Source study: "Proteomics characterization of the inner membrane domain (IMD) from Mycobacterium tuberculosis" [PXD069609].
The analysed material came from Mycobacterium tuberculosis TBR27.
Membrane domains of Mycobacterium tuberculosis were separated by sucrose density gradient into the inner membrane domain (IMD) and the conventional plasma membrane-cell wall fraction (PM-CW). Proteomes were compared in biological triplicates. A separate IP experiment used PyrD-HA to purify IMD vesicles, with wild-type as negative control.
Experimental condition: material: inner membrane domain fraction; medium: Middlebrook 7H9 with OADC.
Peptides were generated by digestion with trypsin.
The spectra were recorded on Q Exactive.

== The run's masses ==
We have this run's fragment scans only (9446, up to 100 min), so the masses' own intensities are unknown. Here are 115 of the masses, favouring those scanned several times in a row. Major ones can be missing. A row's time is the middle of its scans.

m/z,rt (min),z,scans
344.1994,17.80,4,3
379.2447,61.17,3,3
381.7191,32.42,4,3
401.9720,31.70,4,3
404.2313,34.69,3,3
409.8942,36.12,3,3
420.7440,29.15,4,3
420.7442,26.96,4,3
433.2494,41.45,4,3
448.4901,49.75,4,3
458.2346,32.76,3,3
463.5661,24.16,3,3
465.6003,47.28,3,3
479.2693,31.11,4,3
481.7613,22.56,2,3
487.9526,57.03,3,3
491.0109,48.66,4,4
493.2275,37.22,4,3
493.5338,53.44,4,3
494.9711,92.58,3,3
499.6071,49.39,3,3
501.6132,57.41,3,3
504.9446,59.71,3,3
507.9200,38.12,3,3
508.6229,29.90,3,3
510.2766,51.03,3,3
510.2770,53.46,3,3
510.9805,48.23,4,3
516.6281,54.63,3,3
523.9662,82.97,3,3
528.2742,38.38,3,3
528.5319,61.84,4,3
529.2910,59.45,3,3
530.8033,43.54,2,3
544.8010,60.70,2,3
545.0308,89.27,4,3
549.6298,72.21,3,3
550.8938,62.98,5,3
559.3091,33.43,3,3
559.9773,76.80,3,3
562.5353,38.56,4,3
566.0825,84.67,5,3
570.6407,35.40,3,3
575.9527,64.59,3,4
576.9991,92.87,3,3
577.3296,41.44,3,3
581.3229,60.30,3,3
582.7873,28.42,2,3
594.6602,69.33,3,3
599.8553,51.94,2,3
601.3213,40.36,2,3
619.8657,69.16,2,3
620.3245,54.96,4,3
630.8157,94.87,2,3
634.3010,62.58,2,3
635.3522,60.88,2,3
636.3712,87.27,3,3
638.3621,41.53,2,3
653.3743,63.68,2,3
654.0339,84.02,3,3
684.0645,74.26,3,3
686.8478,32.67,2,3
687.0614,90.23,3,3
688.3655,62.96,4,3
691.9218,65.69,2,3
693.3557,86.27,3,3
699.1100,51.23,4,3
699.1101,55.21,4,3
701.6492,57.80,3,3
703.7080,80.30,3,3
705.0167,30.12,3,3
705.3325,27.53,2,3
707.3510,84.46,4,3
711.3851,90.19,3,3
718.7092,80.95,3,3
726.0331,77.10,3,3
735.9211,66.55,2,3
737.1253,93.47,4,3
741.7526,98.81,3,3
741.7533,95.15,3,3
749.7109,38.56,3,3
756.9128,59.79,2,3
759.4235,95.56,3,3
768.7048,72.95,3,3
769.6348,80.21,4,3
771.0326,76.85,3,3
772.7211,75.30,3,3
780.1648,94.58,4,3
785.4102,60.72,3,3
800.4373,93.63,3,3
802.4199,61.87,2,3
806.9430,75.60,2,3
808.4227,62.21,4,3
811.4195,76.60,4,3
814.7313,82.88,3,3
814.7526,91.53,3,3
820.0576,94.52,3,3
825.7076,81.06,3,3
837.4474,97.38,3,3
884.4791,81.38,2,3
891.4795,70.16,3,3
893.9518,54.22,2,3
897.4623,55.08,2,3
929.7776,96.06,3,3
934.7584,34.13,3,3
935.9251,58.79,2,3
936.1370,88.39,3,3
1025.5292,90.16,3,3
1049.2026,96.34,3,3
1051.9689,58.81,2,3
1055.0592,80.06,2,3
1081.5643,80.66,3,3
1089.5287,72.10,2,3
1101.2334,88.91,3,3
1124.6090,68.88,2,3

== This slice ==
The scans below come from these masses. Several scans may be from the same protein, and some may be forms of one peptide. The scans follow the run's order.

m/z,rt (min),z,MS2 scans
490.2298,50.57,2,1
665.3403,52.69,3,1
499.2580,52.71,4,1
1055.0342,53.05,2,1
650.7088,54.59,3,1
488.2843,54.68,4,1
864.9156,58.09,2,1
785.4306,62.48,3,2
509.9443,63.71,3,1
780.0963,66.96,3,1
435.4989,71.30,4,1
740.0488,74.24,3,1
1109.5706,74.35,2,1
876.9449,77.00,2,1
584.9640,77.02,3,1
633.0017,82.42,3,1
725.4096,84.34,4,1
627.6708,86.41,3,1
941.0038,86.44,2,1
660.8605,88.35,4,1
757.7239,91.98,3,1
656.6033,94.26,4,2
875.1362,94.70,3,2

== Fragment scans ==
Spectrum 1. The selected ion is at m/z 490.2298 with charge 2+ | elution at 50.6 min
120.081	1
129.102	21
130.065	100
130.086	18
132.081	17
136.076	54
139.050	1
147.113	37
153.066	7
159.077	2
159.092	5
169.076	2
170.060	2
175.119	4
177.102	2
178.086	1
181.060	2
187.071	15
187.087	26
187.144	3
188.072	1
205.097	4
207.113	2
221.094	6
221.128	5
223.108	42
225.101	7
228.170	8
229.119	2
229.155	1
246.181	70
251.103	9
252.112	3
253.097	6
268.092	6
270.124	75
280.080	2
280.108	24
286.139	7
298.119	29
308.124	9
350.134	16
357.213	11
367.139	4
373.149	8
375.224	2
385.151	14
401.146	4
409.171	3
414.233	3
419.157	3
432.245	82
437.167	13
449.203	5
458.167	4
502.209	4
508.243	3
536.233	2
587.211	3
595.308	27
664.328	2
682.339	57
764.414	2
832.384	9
Candidates: {"(pyro)-QWSYGEVK": "99%"}
Protein: DNA-directed RNA polymerase subunit beta' (rpoC, P9WGY7)
Fragment matches: y1 (147.113), y2 (246.181), y3 (375.224), y4 (432.245), y5 (595.308), y6 (682.339), b2 (298.119), b3 (385.151), y1-H2O (129.102), y1-NH3 (130.086), y2-H2O (228.170), y2-NH3 (229.155), y3-H2O (357.213), y4-H2O (414.233), y6-H2O (664.328), b2-H2O (280.108), b3-H2O (367.139), a2 (270.124), internal-GE-CO (159.077), internal-GE (187.071), internal-YG (221.094), internal-SY-CO (223.108), internal-EV (229.119), internal-SY (251.103), internal-GEV (286.139), internal-SYG (308.124), internal-YGE (350.134), internal-SYGE (437.167), internal-YGEV (449.203), imm Y (136.076), imm W (159.092), internal-GE M+1 (188.072)

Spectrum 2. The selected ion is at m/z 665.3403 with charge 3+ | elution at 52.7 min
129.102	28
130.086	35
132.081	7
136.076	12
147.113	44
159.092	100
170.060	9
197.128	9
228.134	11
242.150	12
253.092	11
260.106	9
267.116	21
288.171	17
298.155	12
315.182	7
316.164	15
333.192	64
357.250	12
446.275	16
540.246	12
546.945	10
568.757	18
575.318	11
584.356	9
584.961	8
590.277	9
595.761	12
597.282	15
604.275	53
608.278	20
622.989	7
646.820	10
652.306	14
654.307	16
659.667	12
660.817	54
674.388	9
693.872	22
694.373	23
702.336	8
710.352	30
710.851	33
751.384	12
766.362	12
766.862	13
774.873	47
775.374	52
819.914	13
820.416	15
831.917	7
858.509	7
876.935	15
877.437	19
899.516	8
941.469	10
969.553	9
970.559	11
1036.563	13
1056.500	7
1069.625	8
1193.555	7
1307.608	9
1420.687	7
Candidates: {"GALNHDERNEALVEIWK": "99%"}
Protein: DNA-directed RNA polymerase subunit beta' (rpoC, P9WGY7)
Fragment matches: y1 (147.113), y2 (333.192), y3 (446.275), y4 (575.318), y5 (674.388), y7 (858.509), y11²⁺ (693.872), y12²⁺ (751.384), y13²⁺ (819.914), y14²⁺ (876.935), y14³⁺ (584.961), b3 (242.150), b6 (608.278), b10²⁺ (568.757), b11²⁺ (604.275), b12²⁺ (660.817), b13²⁺ (710.352), b14²⁺ (774.873), y1-H2O (129.102), y1-NH3 (130.086), y2-H2O (315.182), y2-NH3 (316.164), b11-NH3²⁺ (595.761), b12-NH3²⁺ (652.306), b14-NH3²⁺ (766.362), prec-NH3³⁺ (659.667), internal-LN (228.134), internal-HD (253.092), imm W (159.092), y11²⁺ M+1 (694.373), b13²⁺ M+1 (710.851), b14-NH3²⁺ M+1 (766.862), b14²⁺ M+1 (775.374), y13²⁺ M+1 (820.416), y14²⁺ M+1 (877.437)

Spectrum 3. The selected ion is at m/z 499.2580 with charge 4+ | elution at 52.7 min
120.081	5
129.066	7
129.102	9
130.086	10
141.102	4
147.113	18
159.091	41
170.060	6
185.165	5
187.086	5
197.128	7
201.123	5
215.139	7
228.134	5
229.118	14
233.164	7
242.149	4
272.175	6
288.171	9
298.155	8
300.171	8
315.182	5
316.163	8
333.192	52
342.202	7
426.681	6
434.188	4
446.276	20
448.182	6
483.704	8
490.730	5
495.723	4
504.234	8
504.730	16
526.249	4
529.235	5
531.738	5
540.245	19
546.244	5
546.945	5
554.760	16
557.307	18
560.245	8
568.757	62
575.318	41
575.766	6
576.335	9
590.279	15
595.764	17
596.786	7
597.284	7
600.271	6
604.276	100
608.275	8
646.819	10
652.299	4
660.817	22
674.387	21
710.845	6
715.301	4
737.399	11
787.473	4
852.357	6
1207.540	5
Same neutral mass as scan 2, at another charge and at about the same time. The peaks in common include that scan's b10²⁺, b11²⁺, b12²⁺, y1, y2, y3, y4 and y5.
Candidates: {"GALNHDERNEALVEIWK": "99%"}
Protein: DNA-directed RNA polymerase subunit beta' (rpoC, P9WGY7)
Fragment matches: y1 (147.113), y2 (333.192), y3 (446.276), y4 (575.318), y5 (674.387), y6 (787.473), y13³⁺ (546.945), b2 (129.066), b3 (242.149), b6 (608.275), b9²⁺ (504.234), b10²⁺ (568.757), b11 (1207.540), b11²⁺ (604.276), b12²⁺ (660.817), y1-H2O (129.102), y1-NH3 (130.086), y2-H2O (315.182), y2-NH3 (316.163), y4-H2O (557.307), b9-NH3²⁺ (495.723), b10-NH3²⁺ (560.245), b11-NH3²⁺ (595.764), b12-NH3²⁺ (652.299), internal-VE-CO (201.123), internal-LN (228.134), internal-VE (229.118), internal-IW-CO (272.175), internal-IW (300.171), internal-LVE (342.202), internal-ERNE (529.235), imm W (159.091)

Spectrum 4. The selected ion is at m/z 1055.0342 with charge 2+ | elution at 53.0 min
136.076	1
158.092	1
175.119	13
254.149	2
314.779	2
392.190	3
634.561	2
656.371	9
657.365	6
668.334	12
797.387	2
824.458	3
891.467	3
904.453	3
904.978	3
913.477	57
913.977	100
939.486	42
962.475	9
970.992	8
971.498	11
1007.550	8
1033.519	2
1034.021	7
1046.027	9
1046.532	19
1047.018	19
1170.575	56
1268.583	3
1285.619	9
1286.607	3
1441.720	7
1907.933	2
Candidates: {"APDGTLIRDPYIETSAYAR": "90%"}
Protein: DNA-directed RNA polymerase subunit beta' (rpoC, P9WGY7)
Fragment matches: y1 (175.119), y6 (668.334), y7 (797.387), y10 (1170.575), y11 (1285.619), y16²⁺ (913.477), y17²⁺ (970.992), b8 (824.458), b9 (939.486), b13 (1441.720), y1-NH3 (158.092), y3-NH3 (392.190), y11-NH3 (1268.583), y16-H2O²⁺ (904.453), y16-NH3²⁺ (904.978), y17-NH3²⁺ (962.475), prec-H2O²⁺ (1046.027), prec-NH3²⁺ (1046.532), imm Y (136.076), y16²⁺ M+1 (913.977), y17²⁺ M+1 (971.498), prec-NH3²⁺ M+1 (1047.018), y11 M+1 (1286.607)

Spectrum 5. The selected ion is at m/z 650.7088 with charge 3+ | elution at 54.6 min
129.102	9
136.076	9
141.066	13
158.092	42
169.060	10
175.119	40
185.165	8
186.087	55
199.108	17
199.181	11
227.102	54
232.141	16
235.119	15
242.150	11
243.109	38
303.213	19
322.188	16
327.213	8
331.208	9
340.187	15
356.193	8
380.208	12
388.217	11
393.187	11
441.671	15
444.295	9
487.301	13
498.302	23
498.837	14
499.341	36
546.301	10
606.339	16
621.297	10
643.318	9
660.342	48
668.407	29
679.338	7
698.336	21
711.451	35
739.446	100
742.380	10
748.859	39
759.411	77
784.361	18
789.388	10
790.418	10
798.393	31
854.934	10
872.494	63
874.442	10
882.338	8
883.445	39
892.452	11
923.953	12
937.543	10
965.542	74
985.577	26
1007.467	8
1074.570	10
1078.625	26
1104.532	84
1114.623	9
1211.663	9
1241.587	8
Candidates: {"RLIDLGAPEIIVNNEKR": "99%"}
Protein: DNA-directed RNA polymerase subunit beta' (rpoC, P9WGY7)
Fragment matches: y1 (175.119), y2 (303.213), y4 (546.301), y5 (660.342), y6 (759.411), y6²⁺ (380.208), y7 (872.494), y8 (985.577), y9 (1114.623), y10 (1211.663), y10²⁺ (606.339), b4 (498.302), b6 (668.407), b7 (739.446), b9 (965.542), b10 (1078.625), y1-NH3 (158.092), y5-NH3 (643.318), y6-NH3 (742.380), a7 (711.451), a9 (937.543), internal-PE-CO (199.108), internal-PE (227.102), internal-LGA (242.150), internal-PEI (340.187)

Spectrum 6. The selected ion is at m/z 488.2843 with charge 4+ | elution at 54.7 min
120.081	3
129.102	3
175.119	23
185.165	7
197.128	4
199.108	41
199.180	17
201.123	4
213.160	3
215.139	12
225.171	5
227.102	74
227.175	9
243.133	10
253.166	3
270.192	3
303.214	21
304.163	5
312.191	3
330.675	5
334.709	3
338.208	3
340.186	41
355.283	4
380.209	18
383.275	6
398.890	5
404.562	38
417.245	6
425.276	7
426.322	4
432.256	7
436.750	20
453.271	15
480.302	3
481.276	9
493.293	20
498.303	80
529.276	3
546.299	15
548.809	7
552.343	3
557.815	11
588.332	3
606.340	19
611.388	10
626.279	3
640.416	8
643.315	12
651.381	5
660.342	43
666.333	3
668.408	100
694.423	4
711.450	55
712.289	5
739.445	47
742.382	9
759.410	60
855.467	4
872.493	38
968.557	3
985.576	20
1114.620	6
Same neutral mass as scan 5, in a different charge state and at about the same time. The peaks in common include that scan's y4, y5, y6, y6²⁺, y7, y8, y9 and y10²⁺.
Candidates: {"RLIDLGAPEIIVNNEKR": "99%"}
Protein: DNA-directed RNA polymerase subunit beta' (rpoC, P9WGY7)
Fragment matches: y1 (175.119), y2 (303.214), y3 (432.256), y4 (546.299), y5 (660.342), y5²⁺ (330.675), y6 (759.410), y6²⁺ (380.209), y7 (872.493), y7²⁺ (436.750), y8 (985.576), y8²⁺ (493.293), y9 (1114.620), y9²⁺ (557.815), y10²⁺ (606.340), y10³⁺ (404.562), b2 (270.192), b3 (383.275), b4 (498.303), b5 (611.388), b6 (668.408), b6²⁺ (334.709), b7 (739.445), y4-NH3 (529.276), y5-NH3 (643.315), y6-NH3 (742.382), y7-NH3 (855.467), y8-NH3 (968.557), y9-H2O²⁺ (548.809), b2-NH3 (253.166), b4-NH3 (481.276), b6-NH3 (651.381), a3 (355.283), a6 (640.416), a7 (711.450), internal-IV-CO (185.165), internal-PE-CO (199.108), internal-LI-CO (199.180), internal-IV (213.160), internal-EI-CO (215.139), internal-PE (227.102), internal-LI (227.175), internal-EI (243.133), internal-PEI (340.186), internal-PEII (453.271), internal-PEIIV (552.343)

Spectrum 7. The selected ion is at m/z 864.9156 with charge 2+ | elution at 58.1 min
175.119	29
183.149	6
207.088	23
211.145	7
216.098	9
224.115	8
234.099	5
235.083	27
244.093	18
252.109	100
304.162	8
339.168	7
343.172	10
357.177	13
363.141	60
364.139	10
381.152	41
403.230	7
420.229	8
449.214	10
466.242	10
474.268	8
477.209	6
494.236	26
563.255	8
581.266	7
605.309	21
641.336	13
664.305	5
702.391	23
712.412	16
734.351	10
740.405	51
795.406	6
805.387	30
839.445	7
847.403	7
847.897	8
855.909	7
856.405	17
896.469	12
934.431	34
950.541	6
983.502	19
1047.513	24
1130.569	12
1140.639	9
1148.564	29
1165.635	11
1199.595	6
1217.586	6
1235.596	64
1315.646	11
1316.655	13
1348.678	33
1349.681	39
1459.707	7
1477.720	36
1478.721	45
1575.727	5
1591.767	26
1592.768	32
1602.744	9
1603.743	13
Candidates: {"HNELSTLEAEMAVER": "99%"}
Protein: DNA-directed RNA polymerase subunit beta' (rpoC, P9WGY7)
Fragment matches: y1 (175.119), y2 (304.162), y3 (403.230), y4 (474.268), y5 (605.309), y6 (734.351), y7 (805.387), y8 (934.431), y9 (1047.513), y10 (1148.564), y11 (1235.596), y12 (1348.678), y13 (1477.720), y14 (1591.767), b2 (252.109), b3 (381.152), b4 (494.236), b5 (581.266), b7 (795.406), y11-H2O (1217.586), y13-H2O (1459.707), b2-H2O (234.099), b2-NH3 (235.083), b3-H2O (363.141), b4-NH3 (477.209), b5-H2O (563.255), b6-H2O (664.305), a2 (224.115), a4 (466.242), prec-H2O²⁺ (855.909), prec-NH3²⁺ (856.405), internal-NE-CO (216.098), internal-NE (244.093), internal-NEL-H2O (339.168), internal-NEL (357.177), b3-H2O M+1 (364.139), y12 M+1 (1349.681), y13 M+1 (1478.721), y14 M+1 (1592.768)

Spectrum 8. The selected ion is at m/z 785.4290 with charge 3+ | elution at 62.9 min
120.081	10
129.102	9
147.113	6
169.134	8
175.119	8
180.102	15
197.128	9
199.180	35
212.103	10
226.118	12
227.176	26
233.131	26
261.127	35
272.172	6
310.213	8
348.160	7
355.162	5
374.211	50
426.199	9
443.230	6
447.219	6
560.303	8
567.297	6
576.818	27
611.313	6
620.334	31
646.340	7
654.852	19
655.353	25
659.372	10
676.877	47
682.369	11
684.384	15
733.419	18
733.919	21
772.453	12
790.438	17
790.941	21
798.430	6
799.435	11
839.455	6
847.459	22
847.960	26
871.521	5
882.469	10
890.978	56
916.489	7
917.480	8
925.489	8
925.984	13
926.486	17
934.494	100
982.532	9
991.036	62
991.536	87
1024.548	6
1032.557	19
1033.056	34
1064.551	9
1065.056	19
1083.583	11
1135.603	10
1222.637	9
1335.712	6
Candidates: {"ILM(ox)LSSNNILSPASGRPLAMPR": "99%"}
Protein: DNA-directed RNA polymerase subunit beta' (rpoC, P9WGY7)
Fragment matches: y1 (175.119), y2 (272.172), y6 (684.384), y11²⁺ (576.818), y12²⁺ (620.334), y13²⁺ (676.877), y14²⁺ (733.419), y15²⁺ (790.438), y16²⁺ (847.459), y17²⁺ (890.978), y18²⁺ (934.494), y19²⁺ (991.036), y20²⁺ (1064.551), b2 (227.176), b3 (374.211), y11-NH3 (1135.603), y12-NH3 (1222.637), y13-NH3 (1335.712), y17-NH3²⁺ (882.469), y18-H2O²⁺ (925.489), y18-NH3²⁺ (925.984), y20-CH4SO²⁺ (1032.557), b3-CH4SO (310.213), b20-H2O²⁺ (1033.056), a2 (199.180), internal-LM(ox)-CO (233.131), internal-LM(ox) (261.127), internal-M(ox)LS (348.160), y14²⁺ M+1 (733.919), y15²⁺ M+1 (790.941), y16²⁺ M+1 (847.960), y18-NH3²⁺ M+1 (926.486), y19²⁺ M+1 (991.536), y20²⁺ M+1 (1065.056)

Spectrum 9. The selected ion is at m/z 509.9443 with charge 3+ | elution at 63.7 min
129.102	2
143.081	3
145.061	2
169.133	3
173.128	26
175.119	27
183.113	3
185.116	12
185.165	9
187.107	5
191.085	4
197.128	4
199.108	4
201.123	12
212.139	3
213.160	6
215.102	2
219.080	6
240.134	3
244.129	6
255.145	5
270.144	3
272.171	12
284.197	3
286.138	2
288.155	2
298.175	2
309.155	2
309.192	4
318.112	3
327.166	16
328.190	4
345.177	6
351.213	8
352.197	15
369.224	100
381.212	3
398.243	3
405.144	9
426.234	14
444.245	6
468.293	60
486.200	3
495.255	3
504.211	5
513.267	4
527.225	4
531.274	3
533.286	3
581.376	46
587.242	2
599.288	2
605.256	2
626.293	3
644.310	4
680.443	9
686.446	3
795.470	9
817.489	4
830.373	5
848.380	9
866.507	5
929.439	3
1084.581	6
Candidates: {"SGVTVSMADVLVPPR": "99%"}
Protein: DNA-directed RNA polymerase subunit beta' (rpoC, P9WGY7)
Fragment matches: y1 (175.119), y2 (272.171), y3 (369.224), y3²⁺ (185.116), y4 (468.293), y5 (581.376), y6 (680.443), y7 (795.470), y7²⁺ (398.243), y8 (866.507), y10 (1084.581), b2 (145.061), b3 (244.129), b4 (345.177), b5 (444.245), b6 (531.274), b9 (848.380), y2-NH3 (255.145), y3-H2O (351.213), y3-NH3 (352.197), b4-H2O (327.166), b5-H2O (426.234), b6-H2O (513.267), b7-H2O (644.310), b9-H2O (830.373), b10-H2O (929.439), internal-VP-CO (169.133), internal-VT-CO (173.128), internal-VT-H2O (183.113), internal-VL-CO (185.165), internal-VS (187.107), internal-SM-CO (191.085), internal-VP (197.128), internal-VT (201.123), internal-VL (213.160), internal-DV (215.102), internal-SM (219.080), internal-TVS-H2O (270.144), internal-ADV (286.138), internal-TVS (288.155), internal-MAD (318.112), internal-DVL (328.190), internal-SMAD (405.144)

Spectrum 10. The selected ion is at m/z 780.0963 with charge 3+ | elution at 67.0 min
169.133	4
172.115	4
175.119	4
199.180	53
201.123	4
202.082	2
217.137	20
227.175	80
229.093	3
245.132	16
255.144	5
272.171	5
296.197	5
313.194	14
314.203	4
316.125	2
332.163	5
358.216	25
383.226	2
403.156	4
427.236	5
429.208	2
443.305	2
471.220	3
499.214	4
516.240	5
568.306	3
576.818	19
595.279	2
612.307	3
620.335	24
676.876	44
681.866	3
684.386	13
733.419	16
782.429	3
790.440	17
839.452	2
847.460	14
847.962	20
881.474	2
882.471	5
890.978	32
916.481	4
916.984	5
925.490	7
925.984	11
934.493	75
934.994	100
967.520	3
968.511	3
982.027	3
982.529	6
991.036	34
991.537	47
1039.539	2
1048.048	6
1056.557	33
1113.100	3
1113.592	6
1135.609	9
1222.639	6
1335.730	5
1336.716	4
Against scan 8, this peptide measures about 16.00 Da lighter. Shared peaks include scan 8's y12²⁺, y13²⁺, y14²⁺, y15²⁺, y16²⁺, y17²⁺, y18²⁺ and y19²⁺. Shifted by that mass, divided by the ion's charge: scan 8's b3 to 358.216, y20²⁺ to 1056.557.
Candidates: {"ILMLSSNNILSPASGRPLAMPR": "99%"}
Protein: DNA-directed RNA polymerase subunit beta' (rpoC, P9WGY7)
Fragment matches: y1 (175.119), y2 (272.171), y6 (684.386), y11²⁺ (576.818), y12²⁺ (620.335), y13²⁺ (676.876), y14²⁺ (733.419), y15²⁺ (790.440), y16²⁺ (847.460), y17²⁺ (890.978), y18²⁺ (934.493), y19²⁺ (991.036), y20²⁺ (1056.557), y21²⁺ (1113.100), b2 (227.175), b3 (358.216), y2-NH3 (255.144), y9-NH3 (967.520), y11-NH3 (1135.609), y11-NH3²⁺ (568.306), y12-NH3 (1222.639), y13-NH3 (1335.730), y17-NH3²⁺ (882.471), y18-H2O²⁺ (925.490), y18-NH3²⁺ (925.984), y19-H2O²⁺ (982.027), y19-NH3²⁺ (982.529), y20-NH3²⁺ (1048.048), a2 (199.180), internal-LS (201.123), internal-SN (202.082), internal-LM-CO (217.137), internal-NN (229.093), internal-LM (245.132), internal-ILS-H2O (296.197), internal-ILS (314.203), internal-SNN (316.125), internal-MLS (332.163), internal-SSNN (403.156), internal-SNNI (429.208), y16²⁺ M+1 (847.962), y18²⁺ M+1 (934.994), y9-NH3 M+1 (968.511), y19²⁺ M+1 (991.537), y21²⁺ M+1 (1113.592), y13-NH3 M+1 (1336.716)

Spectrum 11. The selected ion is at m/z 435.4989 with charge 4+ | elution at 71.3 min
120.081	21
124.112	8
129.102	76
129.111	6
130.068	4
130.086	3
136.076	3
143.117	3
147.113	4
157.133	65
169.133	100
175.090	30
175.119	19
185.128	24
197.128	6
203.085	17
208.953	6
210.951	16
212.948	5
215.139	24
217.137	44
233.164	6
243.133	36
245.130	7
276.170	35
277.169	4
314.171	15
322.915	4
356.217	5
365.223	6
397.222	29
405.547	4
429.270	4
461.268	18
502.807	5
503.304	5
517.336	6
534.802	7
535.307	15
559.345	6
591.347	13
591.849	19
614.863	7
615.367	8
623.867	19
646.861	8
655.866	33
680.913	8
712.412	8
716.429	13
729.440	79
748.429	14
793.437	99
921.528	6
Candidates: {"LMALELFKPFVM(ox)KR": "99%"}
Protein: DNA-directed RNA polymerase subunit beta' (rpoC, P9WGY7)
Fragment matches: y1 (175.119), y6 (793.437), y6²⁺ (397.222), y7 (921.528), y7²⁺ (461.268), y8²⁺ (534.802), y9²⁺ (591.347), y10²⁺ (655.866), y11²⁺ (712.412), b2 (245.130), y6-CH4SO (729.440), y6-CH4SO²⁺ (365.223), y7-CH4SO²⁺ (429.270), y8-CH4SO²⁺ (502.807), y9-CH4SO²⁺ (559.345), y10-CH4SO²⁺ (623.867), y10-H2O²⁺ (646.861), a2 (217.137), internal-ALE (314.171), internal-LEL (356.217), imm F (120.081), imm R (129.111), y8-CH4SO²⁺ M+1 (503.304)

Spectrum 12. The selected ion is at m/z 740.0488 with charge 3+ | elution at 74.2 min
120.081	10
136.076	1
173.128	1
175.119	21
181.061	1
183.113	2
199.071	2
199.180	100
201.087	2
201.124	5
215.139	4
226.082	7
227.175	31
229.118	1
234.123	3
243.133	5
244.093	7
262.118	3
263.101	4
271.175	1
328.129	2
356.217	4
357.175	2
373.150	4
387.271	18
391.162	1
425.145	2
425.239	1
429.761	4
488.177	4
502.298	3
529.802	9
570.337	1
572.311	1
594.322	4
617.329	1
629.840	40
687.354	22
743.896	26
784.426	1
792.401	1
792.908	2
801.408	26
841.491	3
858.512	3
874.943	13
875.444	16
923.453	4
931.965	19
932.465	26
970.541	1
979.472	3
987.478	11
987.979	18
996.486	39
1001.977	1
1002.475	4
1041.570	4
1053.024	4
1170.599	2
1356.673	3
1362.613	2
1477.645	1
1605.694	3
Candidates: {"LIENFDIDAEAESLRDVIR": "99%"}
Protein: DNA-directed RNA polymerase subunit beta' (rpoC, P9WGY7)
Fragment matches: y1 (175.119), y3 (387.271), y4 (502.298), y7 (858.512), y7²⁺ (429.761), y9²⁺ (529.802), y10²⁺ (594.322), y11²⁺ (629.840), y12²⁺ (687.354), y13²⁺ (743.896), y14²⁺ (801.408), y15²⁺ (874.943), y16²⁺ (931.965), y17²⁺ (996.486), y18²⁺ (1053.024), b2 (227.175), b3 (356.217), b5 (617.329), y2-NH3 (271.175), y7-NH3 (841.491), y9-NH3 (1041.570), y10-NH3 (1170.599), y12-NH3 (1356.673), y14-H2O²⁺ (792.401), y16-NH3²⁺ (923.453), y17-H2O²⁺ (987.478), y17-NH3²⁺ (987.979), a2 (199.180), internal-SL-CO (173.128), internal-SL-H2O (183.113), internal-AE (201.087), internal-SL (201.124), internal-IE-CO (215.139), internal-EN-H2O (226.082), internal-DI (229.118), internal-NF-CO (234.123), internal-IE (243.133), internal-EN (244.093), internal-NF (262.118), internal-FD (263.101), internal-IEN (357.175), internal-ENF-H2O (373.150), internal-ENF (391.162), imm F (120.081), y14-H2O²⁺ M+1 (792.908), y15²⁺ M+1 (875.444), y16²⁺ M+1 (932.465)

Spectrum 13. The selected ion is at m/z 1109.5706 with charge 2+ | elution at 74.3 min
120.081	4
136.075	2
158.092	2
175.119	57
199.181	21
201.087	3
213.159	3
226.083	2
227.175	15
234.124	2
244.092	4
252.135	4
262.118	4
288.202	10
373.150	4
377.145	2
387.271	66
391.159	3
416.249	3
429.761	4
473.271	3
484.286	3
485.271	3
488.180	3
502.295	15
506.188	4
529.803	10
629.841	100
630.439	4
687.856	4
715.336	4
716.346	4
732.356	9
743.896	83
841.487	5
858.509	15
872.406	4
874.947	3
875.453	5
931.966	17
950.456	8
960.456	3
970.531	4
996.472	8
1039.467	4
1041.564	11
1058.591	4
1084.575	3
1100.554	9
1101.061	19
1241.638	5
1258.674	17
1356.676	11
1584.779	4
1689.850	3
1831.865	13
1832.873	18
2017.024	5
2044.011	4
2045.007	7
Same neutral mass as scan 12, at another charge and at about the same time. Shared peaks include that scan's y3, y4, y7, y9²⁺, y11²⁺, y13²⁺, y15²⁺ and y16²⁺.
Candidates: {"LIENFDIDAEAESLRDVIR": "99%"}
Protein: DNA-directed RNA polymerase subunit beta' (rpoC, P9WGY7)
Fragment matches: y1 (175.119), y2 (288.202), y3 (387.271), y4 (502.295), y7 (858.509), y9 (1058.591), y9²⁺ (529.803), y11 (1258.674), y11²⁺ (629.841), y13²⁺ (743.896), y15²⁺ (874.947), y16²⁺ (931.966), b2 (227.175), b6 (732.356), b8 (960.456), b16 (1831.865), b18 (2044.011), y1-NH3 (158.092), y4-H2O (484.286), y4-NH3 (485.271), y7-NH3 (841.487), y8-NH3 (970.531), y9-NH3 (1041.564), y11-NH3 (1241.638), y12-NH3 (1356.676), y14-NH3 (1584.779), b6-NH3 (715.336), a2 (199.181), prec-H2O²⁺ (1100.554), prec-NH3²⁺ (1101.061), internal-AE (201.087), internal-VI (213.159), internal-EN-H2O (226.083), internal-NF-CO (234.124), internal-EN (244.092), internal-NF (262.118), internal-ENF-H2O (373.150), internal-NFD (377.145), internal-ENF (391.159), internal-ENFD (506.188), imm F (120.081), y15²⁺ M+1 (875.453), b16 M+1 (1832.873), b18 M+1 (2045.007)

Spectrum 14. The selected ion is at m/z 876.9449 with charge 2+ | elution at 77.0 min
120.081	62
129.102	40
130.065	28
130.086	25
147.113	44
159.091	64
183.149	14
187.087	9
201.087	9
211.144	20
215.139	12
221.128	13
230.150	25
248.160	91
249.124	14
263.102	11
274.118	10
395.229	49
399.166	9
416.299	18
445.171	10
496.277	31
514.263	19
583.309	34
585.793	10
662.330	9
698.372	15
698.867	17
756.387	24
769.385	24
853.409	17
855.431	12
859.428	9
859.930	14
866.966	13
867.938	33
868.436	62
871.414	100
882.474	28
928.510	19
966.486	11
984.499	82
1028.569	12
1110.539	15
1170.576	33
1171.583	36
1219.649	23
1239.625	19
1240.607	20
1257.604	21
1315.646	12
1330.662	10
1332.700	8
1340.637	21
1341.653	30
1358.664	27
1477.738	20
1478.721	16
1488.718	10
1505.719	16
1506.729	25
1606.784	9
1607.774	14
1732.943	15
Candidates: {"ELDRLEDIWSTFTK": "99%"}
Protein: DNA-directed RNA polymerase subunit beta' (rpoC, P9WGY7)
Fragment matches: y1 (147.113), y2 (248.160), y3 (395.229), y4 (496.277), y5 (583.309), y6 (769.385), y7 (882.474), y10 (1239.625), y11²⁺ (698.372), b4 (514.263), b6 (756.387), b7 (871.414), b8 (984.499), b9 (1170.576), b9²⁺ (585.793), b10 (1257.604), b11 (1358.664), b12 (1505.719), b13 (1606.784), y1-H2O (129.102), y1-NH3 (130.086), y2-H2O (230.150), b7-H2O (853.409), b8-H2O (966.486), b11-H2O (1340.637), b12-NH3 (1488.718), a2 (215.139), a11 (1330.662), a12 (1477.738), prec-H2O²⁺ (867.938), prec-NH3²⁺ (868.436), internal-TF-CO (221.128), internal-TF (249.124), internal-WS (274.118), imm F (120.081), imm W (159.091), y11²⁺ M+1 (698.867), b9 M+1 (1171.583), b11-H2O M+1 (1341.653), a12 M+1 (1478.721), b12 M+1 (1506.729), b13 M+1 (1607.774)

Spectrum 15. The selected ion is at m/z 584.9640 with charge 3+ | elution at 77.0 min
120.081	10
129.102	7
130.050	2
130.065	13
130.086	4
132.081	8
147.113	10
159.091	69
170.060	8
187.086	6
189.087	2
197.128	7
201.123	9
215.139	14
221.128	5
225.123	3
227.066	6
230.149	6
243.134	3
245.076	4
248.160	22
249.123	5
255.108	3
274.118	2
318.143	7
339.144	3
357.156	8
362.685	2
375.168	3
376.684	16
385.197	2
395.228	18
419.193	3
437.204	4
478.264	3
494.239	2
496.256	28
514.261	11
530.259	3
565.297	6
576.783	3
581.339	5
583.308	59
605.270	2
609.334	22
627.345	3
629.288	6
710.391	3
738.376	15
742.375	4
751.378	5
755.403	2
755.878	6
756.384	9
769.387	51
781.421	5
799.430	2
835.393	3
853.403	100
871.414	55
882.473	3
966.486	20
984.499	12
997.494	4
Same neutral mass as scan 14, in a different charge state and at about the same time. Recurring here: scan 14's b7, b8, y1, y2, y3, y5, y6 and y7.
Candidates: {"ELDRLEDIWSTFTK": "99%"}
Protein: DNA-directed RNA polymerase subunit beta' (rpoC, P9WGY7)
Fragment matches: y1 (147.113), y2 (248.160), y3 (395.228), y5 (583.308), y6 (769.387), y6²⁺ (385.197), y7 (882.473), y8 (997.494), y12²⁺ (755.878), b2 (243.134), b4 (514.261), b5 (627.345), b6 (756.384), b7 (871.414), b8 (984.499), y1-H2O (129.102), y1-NH3 (130.086), y2-H2O (230.149), y4-H2O (478.264), y5-H2O (565.297), y6-H2O (751.378), y6-NH3²⁺ (376.684), b2-H2O (225.123), b4-H2O (496.256), b4-NH3²⁺ (249.123), b5-H2O (609.334), b6-H2O (738.376), b7-H2O (853.403), b8-H2O (966.486), b9-H2O²⁺ (576.783), a2 (215.139), internal-ST (189.087), internal-ED-H2O (227.066), internal-ED (245.076), internal-WS (274.118), internal-WST-H2O (357.156), internal-WST (375.168), internal-STFT (437.204), imm F (120.081), imm W (159.091)

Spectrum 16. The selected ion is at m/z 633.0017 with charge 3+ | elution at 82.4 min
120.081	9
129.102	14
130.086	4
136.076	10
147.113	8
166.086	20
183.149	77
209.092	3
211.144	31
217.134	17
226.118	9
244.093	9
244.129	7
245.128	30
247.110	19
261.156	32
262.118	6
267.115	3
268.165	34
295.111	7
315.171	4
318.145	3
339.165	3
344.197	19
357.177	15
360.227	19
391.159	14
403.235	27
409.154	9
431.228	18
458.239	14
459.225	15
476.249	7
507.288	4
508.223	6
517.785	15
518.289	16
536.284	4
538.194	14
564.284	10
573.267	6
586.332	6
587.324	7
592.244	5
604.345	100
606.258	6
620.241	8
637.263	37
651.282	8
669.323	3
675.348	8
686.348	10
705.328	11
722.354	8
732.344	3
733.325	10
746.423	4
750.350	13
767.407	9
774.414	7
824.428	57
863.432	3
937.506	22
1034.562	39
Candidates: {"VM(ox)FNELLPLGYPFVNK": "99%"}
Protein: DNA-directed RNA polymerase subunit beta' (rpoC, P9WGY7)
Fragment matches: y1 (147.113), y2 (261.156), y3 (360.227), y4 (507.288), y5 (604.345), y6 (767.407), y7 (824.428), y8 (937.506), y9 (1034.562), y9²⁺ (517.785), b2 (247.110), b4 (508.223), b5 (637.263), b6 (750.350), b7 (863.432), y1-H2O (129.102), y1-NH3 (130.086), y2-NH3 (244.129), y5-NH3 (587.324), b5-CH4SO (573.267), b5-NH3 (620.241), b6-CH4SO (686.348), b6-H2O (732.344), b6-NH3 (733.325), a6 (722.354), internal-LP-CO (183.149), internal-LP (211.144), internal-PF-CO (217.134), internal-NE (244.093), internal-PF (245.128), internal-FN (262.118), internal-M(ox)F-CO (267.115), internal-PLG (268.165), internal-M(ox)F (295.111), internal-GYP (318.145), internal-NEL-H2O (339.165), internal-PFV (344.197), internal-NEL (357.177), internal-FNE (391.159), internal-M(ox)FN (409.154), internal-PLGY (431.228), internal-PFVN (458.239), internal-M(ox)FNE (538.194), internal-PLGYPF (675.348), imm F (120.081), imm Y (136.076), y9²⁺ M+1 (518.289)

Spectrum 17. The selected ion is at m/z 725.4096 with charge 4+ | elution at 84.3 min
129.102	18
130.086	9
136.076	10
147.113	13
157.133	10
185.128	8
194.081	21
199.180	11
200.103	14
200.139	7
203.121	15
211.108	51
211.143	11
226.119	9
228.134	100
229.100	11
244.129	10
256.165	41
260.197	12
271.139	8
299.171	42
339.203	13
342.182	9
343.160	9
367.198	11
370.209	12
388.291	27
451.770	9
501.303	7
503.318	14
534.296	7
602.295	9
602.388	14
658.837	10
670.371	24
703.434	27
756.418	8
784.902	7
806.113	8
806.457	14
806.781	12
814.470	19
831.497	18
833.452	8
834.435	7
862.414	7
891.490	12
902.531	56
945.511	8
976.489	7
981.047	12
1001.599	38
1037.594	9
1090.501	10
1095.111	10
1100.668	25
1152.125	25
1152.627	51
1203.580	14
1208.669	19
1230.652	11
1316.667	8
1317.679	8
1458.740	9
Candidates: {"VQAAIINDLAERYPMIVVAQTVDKLK": "99%"}
Protein: DNA-directed RNA polymerase subunit beta' (rpoC, P9WGY7)
Fragment matches: y1 (147.113), y2 (260.197), y3 (388.291), y4 (503.318), y5 (602.388), y6 (703.434), y7 (831.497), y8 (902.531), y8²⁺ (451.770), y9 (1001.599), y9²⁺ (501.303), y10 (1100.668), y17²⁺ (981.047), y18²⁺ (1037.594), y19²⁺ (1095.111), y20²⁺ (1152.125), y21²⁺ (1208.669), y21³⁺ (806.113), b2 (228.134), b3 (299.171), b4 (370.209), y1-H2O (129.102), y1-NH3 (130.086), y7-NH3 (814.470), b2-NH3 (211.108), b15-H2O²⁺ (834.435), a2 (200.139), internal-AI-CO (157.133), internal-AI (185.128), internal-QA (200.103), internal-PM (229.100), internal-DK (244.129), internal-AAI (256.165), internal-QAA (271.139), internal-PMI (342.182), internal-IND (343.160), imm Y (136.076), y21³⁺ M+1 (806.457), y21³⁺ M+2 (806.781), y20²⁺ M+1 (1152.627)

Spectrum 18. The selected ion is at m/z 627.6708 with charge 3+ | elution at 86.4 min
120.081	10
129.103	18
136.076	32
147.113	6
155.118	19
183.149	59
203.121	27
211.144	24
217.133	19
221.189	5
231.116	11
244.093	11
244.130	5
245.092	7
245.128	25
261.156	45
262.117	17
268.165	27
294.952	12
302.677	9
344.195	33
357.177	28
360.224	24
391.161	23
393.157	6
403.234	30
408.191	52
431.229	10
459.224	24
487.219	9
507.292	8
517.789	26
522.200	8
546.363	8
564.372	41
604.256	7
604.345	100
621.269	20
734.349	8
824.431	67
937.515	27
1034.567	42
Against scan 16, the neutral mass is about 15.99 Da lighter. Recurring here: that scan's y2, y3, y4, y5, y7, y8, y9 and y9²⁺. Moved by the same mass: that scan's b2 to 231.116, b5 to 621.269, b6 to 734.349.
Candidates: {"VMFNELLPLGYPFVNK": "99%"}
Protein: DNA-directed RNA polymerase subunit beta' (rpoC, P9WGY7)
Fragment matches: y1 (147.113), y2 (261.156), y3 (360.224), y4 (507.292), y5 (604.345), y5²⁺ (302.677), y7 (824.431), y8 (937.515), y9 (1034.567), y9²⁺ (517.789), b2 (231.116), b5 (621.269), b6 (734.349), y1-H2O (129.103), y2-NH3 (244.130), a2 (203.121), internal-LP-CO (183.149), internal-LP (211.144), internal-PF-CO (217.133), internal-NE (244.093), internal-PF (245.128), internal-FN (262.117), internal-PLG (268.165), internal-PFV (344.195), internal-NEL (357.177), internal-FNE (391.161), internal-MFN (393.157), internal-YPF (408.191), internal-PLGY (431.229), internal-MFNE (522.200), imm F (120.081), imm Y (136.076)

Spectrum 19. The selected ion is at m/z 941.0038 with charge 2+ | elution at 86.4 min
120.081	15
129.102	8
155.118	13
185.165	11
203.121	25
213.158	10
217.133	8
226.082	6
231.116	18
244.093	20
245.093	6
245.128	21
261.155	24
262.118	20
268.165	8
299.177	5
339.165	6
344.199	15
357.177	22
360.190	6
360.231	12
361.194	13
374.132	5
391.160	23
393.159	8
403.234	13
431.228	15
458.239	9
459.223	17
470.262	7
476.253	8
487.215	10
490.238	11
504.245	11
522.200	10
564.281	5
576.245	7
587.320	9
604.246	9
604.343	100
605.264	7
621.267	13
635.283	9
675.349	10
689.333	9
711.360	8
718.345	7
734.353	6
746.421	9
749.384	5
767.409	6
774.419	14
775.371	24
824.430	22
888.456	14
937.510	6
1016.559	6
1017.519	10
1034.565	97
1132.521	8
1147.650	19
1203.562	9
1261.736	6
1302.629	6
The same neutral mass as scan 18, at another charge and at about the same time. The peaks in common include scan 18's b2, b5, b6, y2, y5, y7, y8 and y9.
Candidates: {"VMFNELLPLGYPFVNK": "99%"}
Protein: DNA-directed RNA polymerase subunit beta' (rpoC, P9WGY7)
Fragment matches: y2 (261.155), y5 (604.343), y6 (767.409), y7 (824.430), y8 (937.510), y9 (1034.565), y10 (1147.650), b2 (231.116), b5 (621.267), b6 (734.353), y1-H2O (129.102), y5-NH3 (587.320), b5-NH3 (604.246), a2 (203.121), internal-PF-CO (217.133), internal-NE-H2O (226.082), internal-NE (244.093), internal-PF (245.128), internal-FN (262.118), internal-PLG (268.165), internal-NEL-H2O (339.165), internal-PFV (344.199), internal-NEL (357.177), internal-FNE (391.160), internal-MFN (393.159), internal-PLGY (431.228), internal-PFVN (458.239), internal-NELL (470.262), internal-FNEL (504.245), internal-MFNE (522.200), internal-PLGYPF (675.349), imm F (120.081), internal-NE M+1 (245.093)
Further peaks fit a co-eluting peptide: IVM(ox)LTGDHPEIAQVVADELGIDEWR (3+), giving b2 (213.158), b3 (360.190), y2 (361.194), y3 (490.238), y4 (605.264), y5 (718.345), y6 (775.371), y7 (888.456), y9 (1132.521), y10 (1203.562), y11 (1302.629)

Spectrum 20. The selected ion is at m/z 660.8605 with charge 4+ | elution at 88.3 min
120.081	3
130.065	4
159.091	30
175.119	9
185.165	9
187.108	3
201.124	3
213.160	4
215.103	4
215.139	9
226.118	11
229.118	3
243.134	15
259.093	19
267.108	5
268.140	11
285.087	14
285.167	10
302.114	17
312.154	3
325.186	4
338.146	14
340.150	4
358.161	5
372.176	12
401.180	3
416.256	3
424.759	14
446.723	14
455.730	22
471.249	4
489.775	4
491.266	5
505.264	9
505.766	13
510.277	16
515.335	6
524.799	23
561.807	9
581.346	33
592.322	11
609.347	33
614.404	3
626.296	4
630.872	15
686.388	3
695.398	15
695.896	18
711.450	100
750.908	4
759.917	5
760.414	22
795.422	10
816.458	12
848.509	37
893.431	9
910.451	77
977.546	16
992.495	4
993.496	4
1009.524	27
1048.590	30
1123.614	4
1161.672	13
Candidates: {"QRPQVWDVLEEVIAEHPVLLNR": "99%"}
Protein: DNA-directed RNA polymerase subunit beta' (rpoC, P9WGY7)
Fragment matches: y1 (175.119), y4 (515.335), y5 (614.404), y6 (711.450), y7 (848.509), y7²⁺ (424.759), y8 (977.546), y9 (1048.590), y9²⁺ (524.799), y10 (1161.672), y10²⁺ (581.346), y11²⁺ (630.872), y12²⁺ (695.398), y13²⁺ (759.917), y14²⁺ (816.458), b2 (285.167), b4 (510.277), b5 (609.347), b6 (795.422), b7 (910.451), b7²⁺ (455.730), b8 (1009.524), b8²⁺ (505.264), b9²⁺ (561.807), y12-H2O²⁺ (686.388), y13-H2O²⁺ (750.908), b2-NH3 (268.140), b5-NH3 (592.322), b7-NH3 (893.431), b7-H2O²⁺ (446.723), b8-NH3 (992.495), internal-VL-CO (185.165), internal-DV-CO (187.108), internal-EV-CO (201.124), internal-VL (213.160), internal-DV (215.103), internal-LE-CO (215.139), internal-PQ (226.118), internal-EV (229.118), internal-LE (243.134), internal-EE (259.093), internal-EH (267.108), internal-WD (302.114), internal-PQV (325.186), internal-AEH (338.146), internal-EEV-H2O (340.150), internal-EEV (358.161), internal-LEE (372.176), internal-VWD (401.180), internal-VLEE (471.249), internal-PQVWD (626.296), imm W (159.091), y12²⁺ M+1 (695.896), b8-NH3 M+1 (993.496)

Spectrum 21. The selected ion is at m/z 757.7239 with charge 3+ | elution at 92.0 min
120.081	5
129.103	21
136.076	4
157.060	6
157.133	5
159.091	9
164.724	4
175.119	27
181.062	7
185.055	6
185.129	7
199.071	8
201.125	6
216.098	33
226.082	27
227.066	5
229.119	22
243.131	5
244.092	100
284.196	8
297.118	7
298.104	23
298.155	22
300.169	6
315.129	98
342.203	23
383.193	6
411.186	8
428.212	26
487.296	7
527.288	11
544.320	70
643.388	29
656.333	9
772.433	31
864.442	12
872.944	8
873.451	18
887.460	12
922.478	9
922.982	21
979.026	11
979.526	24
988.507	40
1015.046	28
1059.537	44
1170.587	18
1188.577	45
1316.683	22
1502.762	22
Candidates: {"NEALVEIWKEATDEVGQALR": "99%"}
Protein: DNA-directed RNA polymerase subunit beta' (rpoC, P9WGY7)
Fragment matches: y1 (175.119), y4 (487.296), y5 (544.320), y6 (643.388), y7 (772.433), y8 (887.460), y9 (988.507), y10 (1059.537), y11 (1188.577), y12 (1316.683), y13 (1502.762), y15²⁺ (872.944), y16²⁺ (922.478), y17²⁺ (979.026), b2 (244.092), b3 (315.129), b4 (428.212), b5 (527.288), b6 (656.333), b15²⁺ (864.442), y11-H2O (1170.587), b2-H2O (226.082), b2-NH3 (227.066), b3-H2O (297.118), b3-NH3 (298.104), b4-NH3 (411.186), a2 (216.098), internal-AL-CO (157.133), internal-AL (185.129), internal-VE-CO (201.125), internal-VE (229.119), internal-EI (243.131), internal-ALV (284.196), internal-IW (300.169), internal-LVE (342.203), imm W (159.091), y17²⁺ M+1 (979.526)

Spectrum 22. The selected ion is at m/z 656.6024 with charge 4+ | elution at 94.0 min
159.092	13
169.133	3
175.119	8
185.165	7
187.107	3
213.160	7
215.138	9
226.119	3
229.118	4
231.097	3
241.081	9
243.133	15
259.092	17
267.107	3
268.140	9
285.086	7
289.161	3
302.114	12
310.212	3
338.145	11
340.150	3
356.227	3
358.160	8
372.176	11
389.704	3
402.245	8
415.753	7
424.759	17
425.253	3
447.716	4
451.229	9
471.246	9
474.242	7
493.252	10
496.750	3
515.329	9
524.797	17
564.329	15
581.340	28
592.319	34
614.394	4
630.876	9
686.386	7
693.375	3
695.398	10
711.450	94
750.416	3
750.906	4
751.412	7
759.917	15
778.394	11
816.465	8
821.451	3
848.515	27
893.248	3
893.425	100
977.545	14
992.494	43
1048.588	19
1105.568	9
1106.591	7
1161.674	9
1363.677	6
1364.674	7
Against scan 20, this peptide measures about 17.03 Da lighter. Shared peaks include scan 20's y9, y9²⁺, y10, y10²⁺, y11²⁺, y12²⁺, y13²⁺ and y14²⁺. Moved by the same mass: scan 20's b2 to 268.140, b4 to 493.252, b5 to 592.319, b6 to 778.394, b7 to 893.425.
Candidates: {"(pyro)-QRPQVWDVLEEVIAEHPVLLNR": "99%"}
Protein: DNA-directed RNA polymerase subunit beta' (rpoC, P9WGY7)
Fragment matches: y1 (175.119), y2 (289.161), y3 (402.245), y4 (515.329), y5 (614.394), y6 (711.450), y6²⁺ (356.227), y7 (848.515), y7²⁺ (424.759), y8 (977.545), y9 (1048.588), y9²⁺ (524.797), y10 (1161.674), y10²⁺ (581.340), y11²⁺ (630.876), y12²⁺ (695.398), y13²⁺ (759.917), y14²⁺ (816.465), b2 (268.140), b4 (493.252), b5 (592.319), b6 (778.394), b6²⁺ (389.704), b7 (893.425), b8 (992.494), b8²⁺ (496.750), b9 (1105.568), b11 (1363.677), y12-H2O²⁺ (686.386), y13-H2O²⁺ (750.906), y13-NH3²⁺ (751.412), a5 (564.329), internal-VL-CO (185.165), internal-VL (213.160), internal-LE-CO (215.138), internal-PQ (226.119), internal-EV (229.118), internal-EE-CO (231.097), internal-EE-H2O (241.081), internal-LE (243.133), internal-EE (259.092), internal-EH (267.107), internal-WD (302.114), internal-PVL (310.212), internal-AEH (338.145), internal-EEV-H2O (340.150), internal-EEV (358.160), internal-LEE (372.176), internal-IAEH (451.229), internal-VLEE (471.246), imm W (159.092), b11 M+1 (1364.674)

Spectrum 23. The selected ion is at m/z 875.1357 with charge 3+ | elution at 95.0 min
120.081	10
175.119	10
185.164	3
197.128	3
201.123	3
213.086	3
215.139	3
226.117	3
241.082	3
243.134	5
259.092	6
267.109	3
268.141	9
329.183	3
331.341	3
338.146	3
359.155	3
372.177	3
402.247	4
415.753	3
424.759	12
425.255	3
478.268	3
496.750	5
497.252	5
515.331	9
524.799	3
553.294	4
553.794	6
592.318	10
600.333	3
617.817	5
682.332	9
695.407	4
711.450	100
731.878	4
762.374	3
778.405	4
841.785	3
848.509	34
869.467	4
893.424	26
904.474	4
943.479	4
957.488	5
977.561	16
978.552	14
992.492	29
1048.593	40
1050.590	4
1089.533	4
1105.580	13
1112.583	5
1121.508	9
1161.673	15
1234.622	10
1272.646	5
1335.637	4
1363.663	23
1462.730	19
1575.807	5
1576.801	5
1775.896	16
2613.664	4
Same neutral mass as scan 22, at another charge. Recurring here: that scan's y4, y6, y7, y7²⁺, y8, y9, y9²⁺ and y10.
Candidates: {"(pyro)-QRPQVWDVLEEVIAEHPVLLNR": "99%"}
Protein: DNA-directed RNA polymerase subunit beta' (rpoC, P9WGY7)
Fragment matches: y1 (175.119), y3 (402.247), y4 (515.331), y6 (711.450), y7 (848.509), y7²⁺ (424.759), y8 (977.561), y9 (1048.593), y9²⁺ (524.799), y10 (1161.673), b2 (268.141), b5 (592.318), b6 (778.405), b7 (893.424), b8 (992.492), b8²⁺ (496.750), b9 (1105.580), b9²⁺ (553.294), b10 (1234.622), b10²⁺ (617.817), b11 (1363.663), b11²⁺ (682.332), b12 (1462.730), b12²⁺ (731.878), b13 (1575.807), b15 (1775.896), prec-NH3³⁺ (869.467), internal-PV (197.128), internal-LE-CO (215.139), internal-PQ (226.117), internal-EE-H2O (241.082), internal-LE (243.134), internal-EE (259.092), internal-EH (267.109), internal-AEH (338.146), internal-LEE (372.177), y7²⁺ M+1 (425.255), b8²⁺ M+1 (497.252), b9²⁺ M+1 (553.794), y8 M+1 (978.552), b13 M+1 (1576.801)

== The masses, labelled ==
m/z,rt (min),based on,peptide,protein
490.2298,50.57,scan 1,(pyro)-QWSYGEVK,rpoC
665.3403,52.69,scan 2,GALNHDERNEALVEIWK,rpoC
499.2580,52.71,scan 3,GALNHDERNEALVEIWK,rpoC
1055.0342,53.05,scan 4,APDGTLIRDPYIETSAYAR,rpoC
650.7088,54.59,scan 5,RLIDLGAPEIIVNNEKR,rpoC
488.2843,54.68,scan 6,RLIDLGAPEIIVNNEKR,rpoC
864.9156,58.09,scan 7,HNELSTLEAEMAVER,rpoC
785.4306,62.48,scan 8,ILM(ox)LSSNNILSPASGRPLAMPR,rpoC
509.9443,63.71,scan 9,SGVTVSMADVLVPPR,rpoC
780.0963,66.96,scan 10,ILMLSSNNILSPASGRPLAMPR,rpoC
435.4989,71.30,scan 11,LMALELFKPFVM(ox)KR,rpoC
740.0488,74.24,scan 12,LIENFDIDAEAESLRDVIR,rpoC
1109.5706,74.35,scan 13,LIENFDIDAEAESLRDVIR,rpoC
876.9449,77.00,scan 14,ELDRLEDIWSTFTK,rpoC
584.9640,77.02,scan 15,ELDRLEDIWSTFTK,rpoC
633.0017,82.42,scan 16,VM(ox)FNELLPLGYPFVNK,rpoC
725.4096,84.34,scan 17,VQAAIINDLAERYPMIVVAQTVDKLK,rpoC
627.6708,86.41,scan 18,VMFNELLPLGYPFVNK,rpoC
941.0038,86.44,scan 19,VMFNELLPLGYPFVNK,rpoC
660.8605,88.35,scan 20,QRPQVWDVLEEVIAEHPVLLNR,rpoC
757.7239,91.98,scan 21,NEALVEIWKEATDEVGQALR,rpoC
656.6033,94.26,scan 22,(pyro)-QRPQVWDVLEEVIAEHPVLLNR,rpoC
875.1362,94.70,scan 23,(pyro)-QRPQVWDVLEEVIAEHPVLLNR,rpoC

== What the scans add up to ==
- Scans 1, 2, 3, 4, 5, 6, 7, 8, 9, 10, 11, 12, 13, 14, 15, 16, 17, 18, 19, 20, 21, 22 and 23: 14 peptides of DNA-directed RNA polymerase subunit beta' (rpoC, P9WGY7). These scans cover residues 22-29, 145-159, 215-228, 264-282, 356-372, 446-459, 479-500, 557-578, 671-686, 692-717, 727-741, 763-790 and 905-923 of its 1316 residues.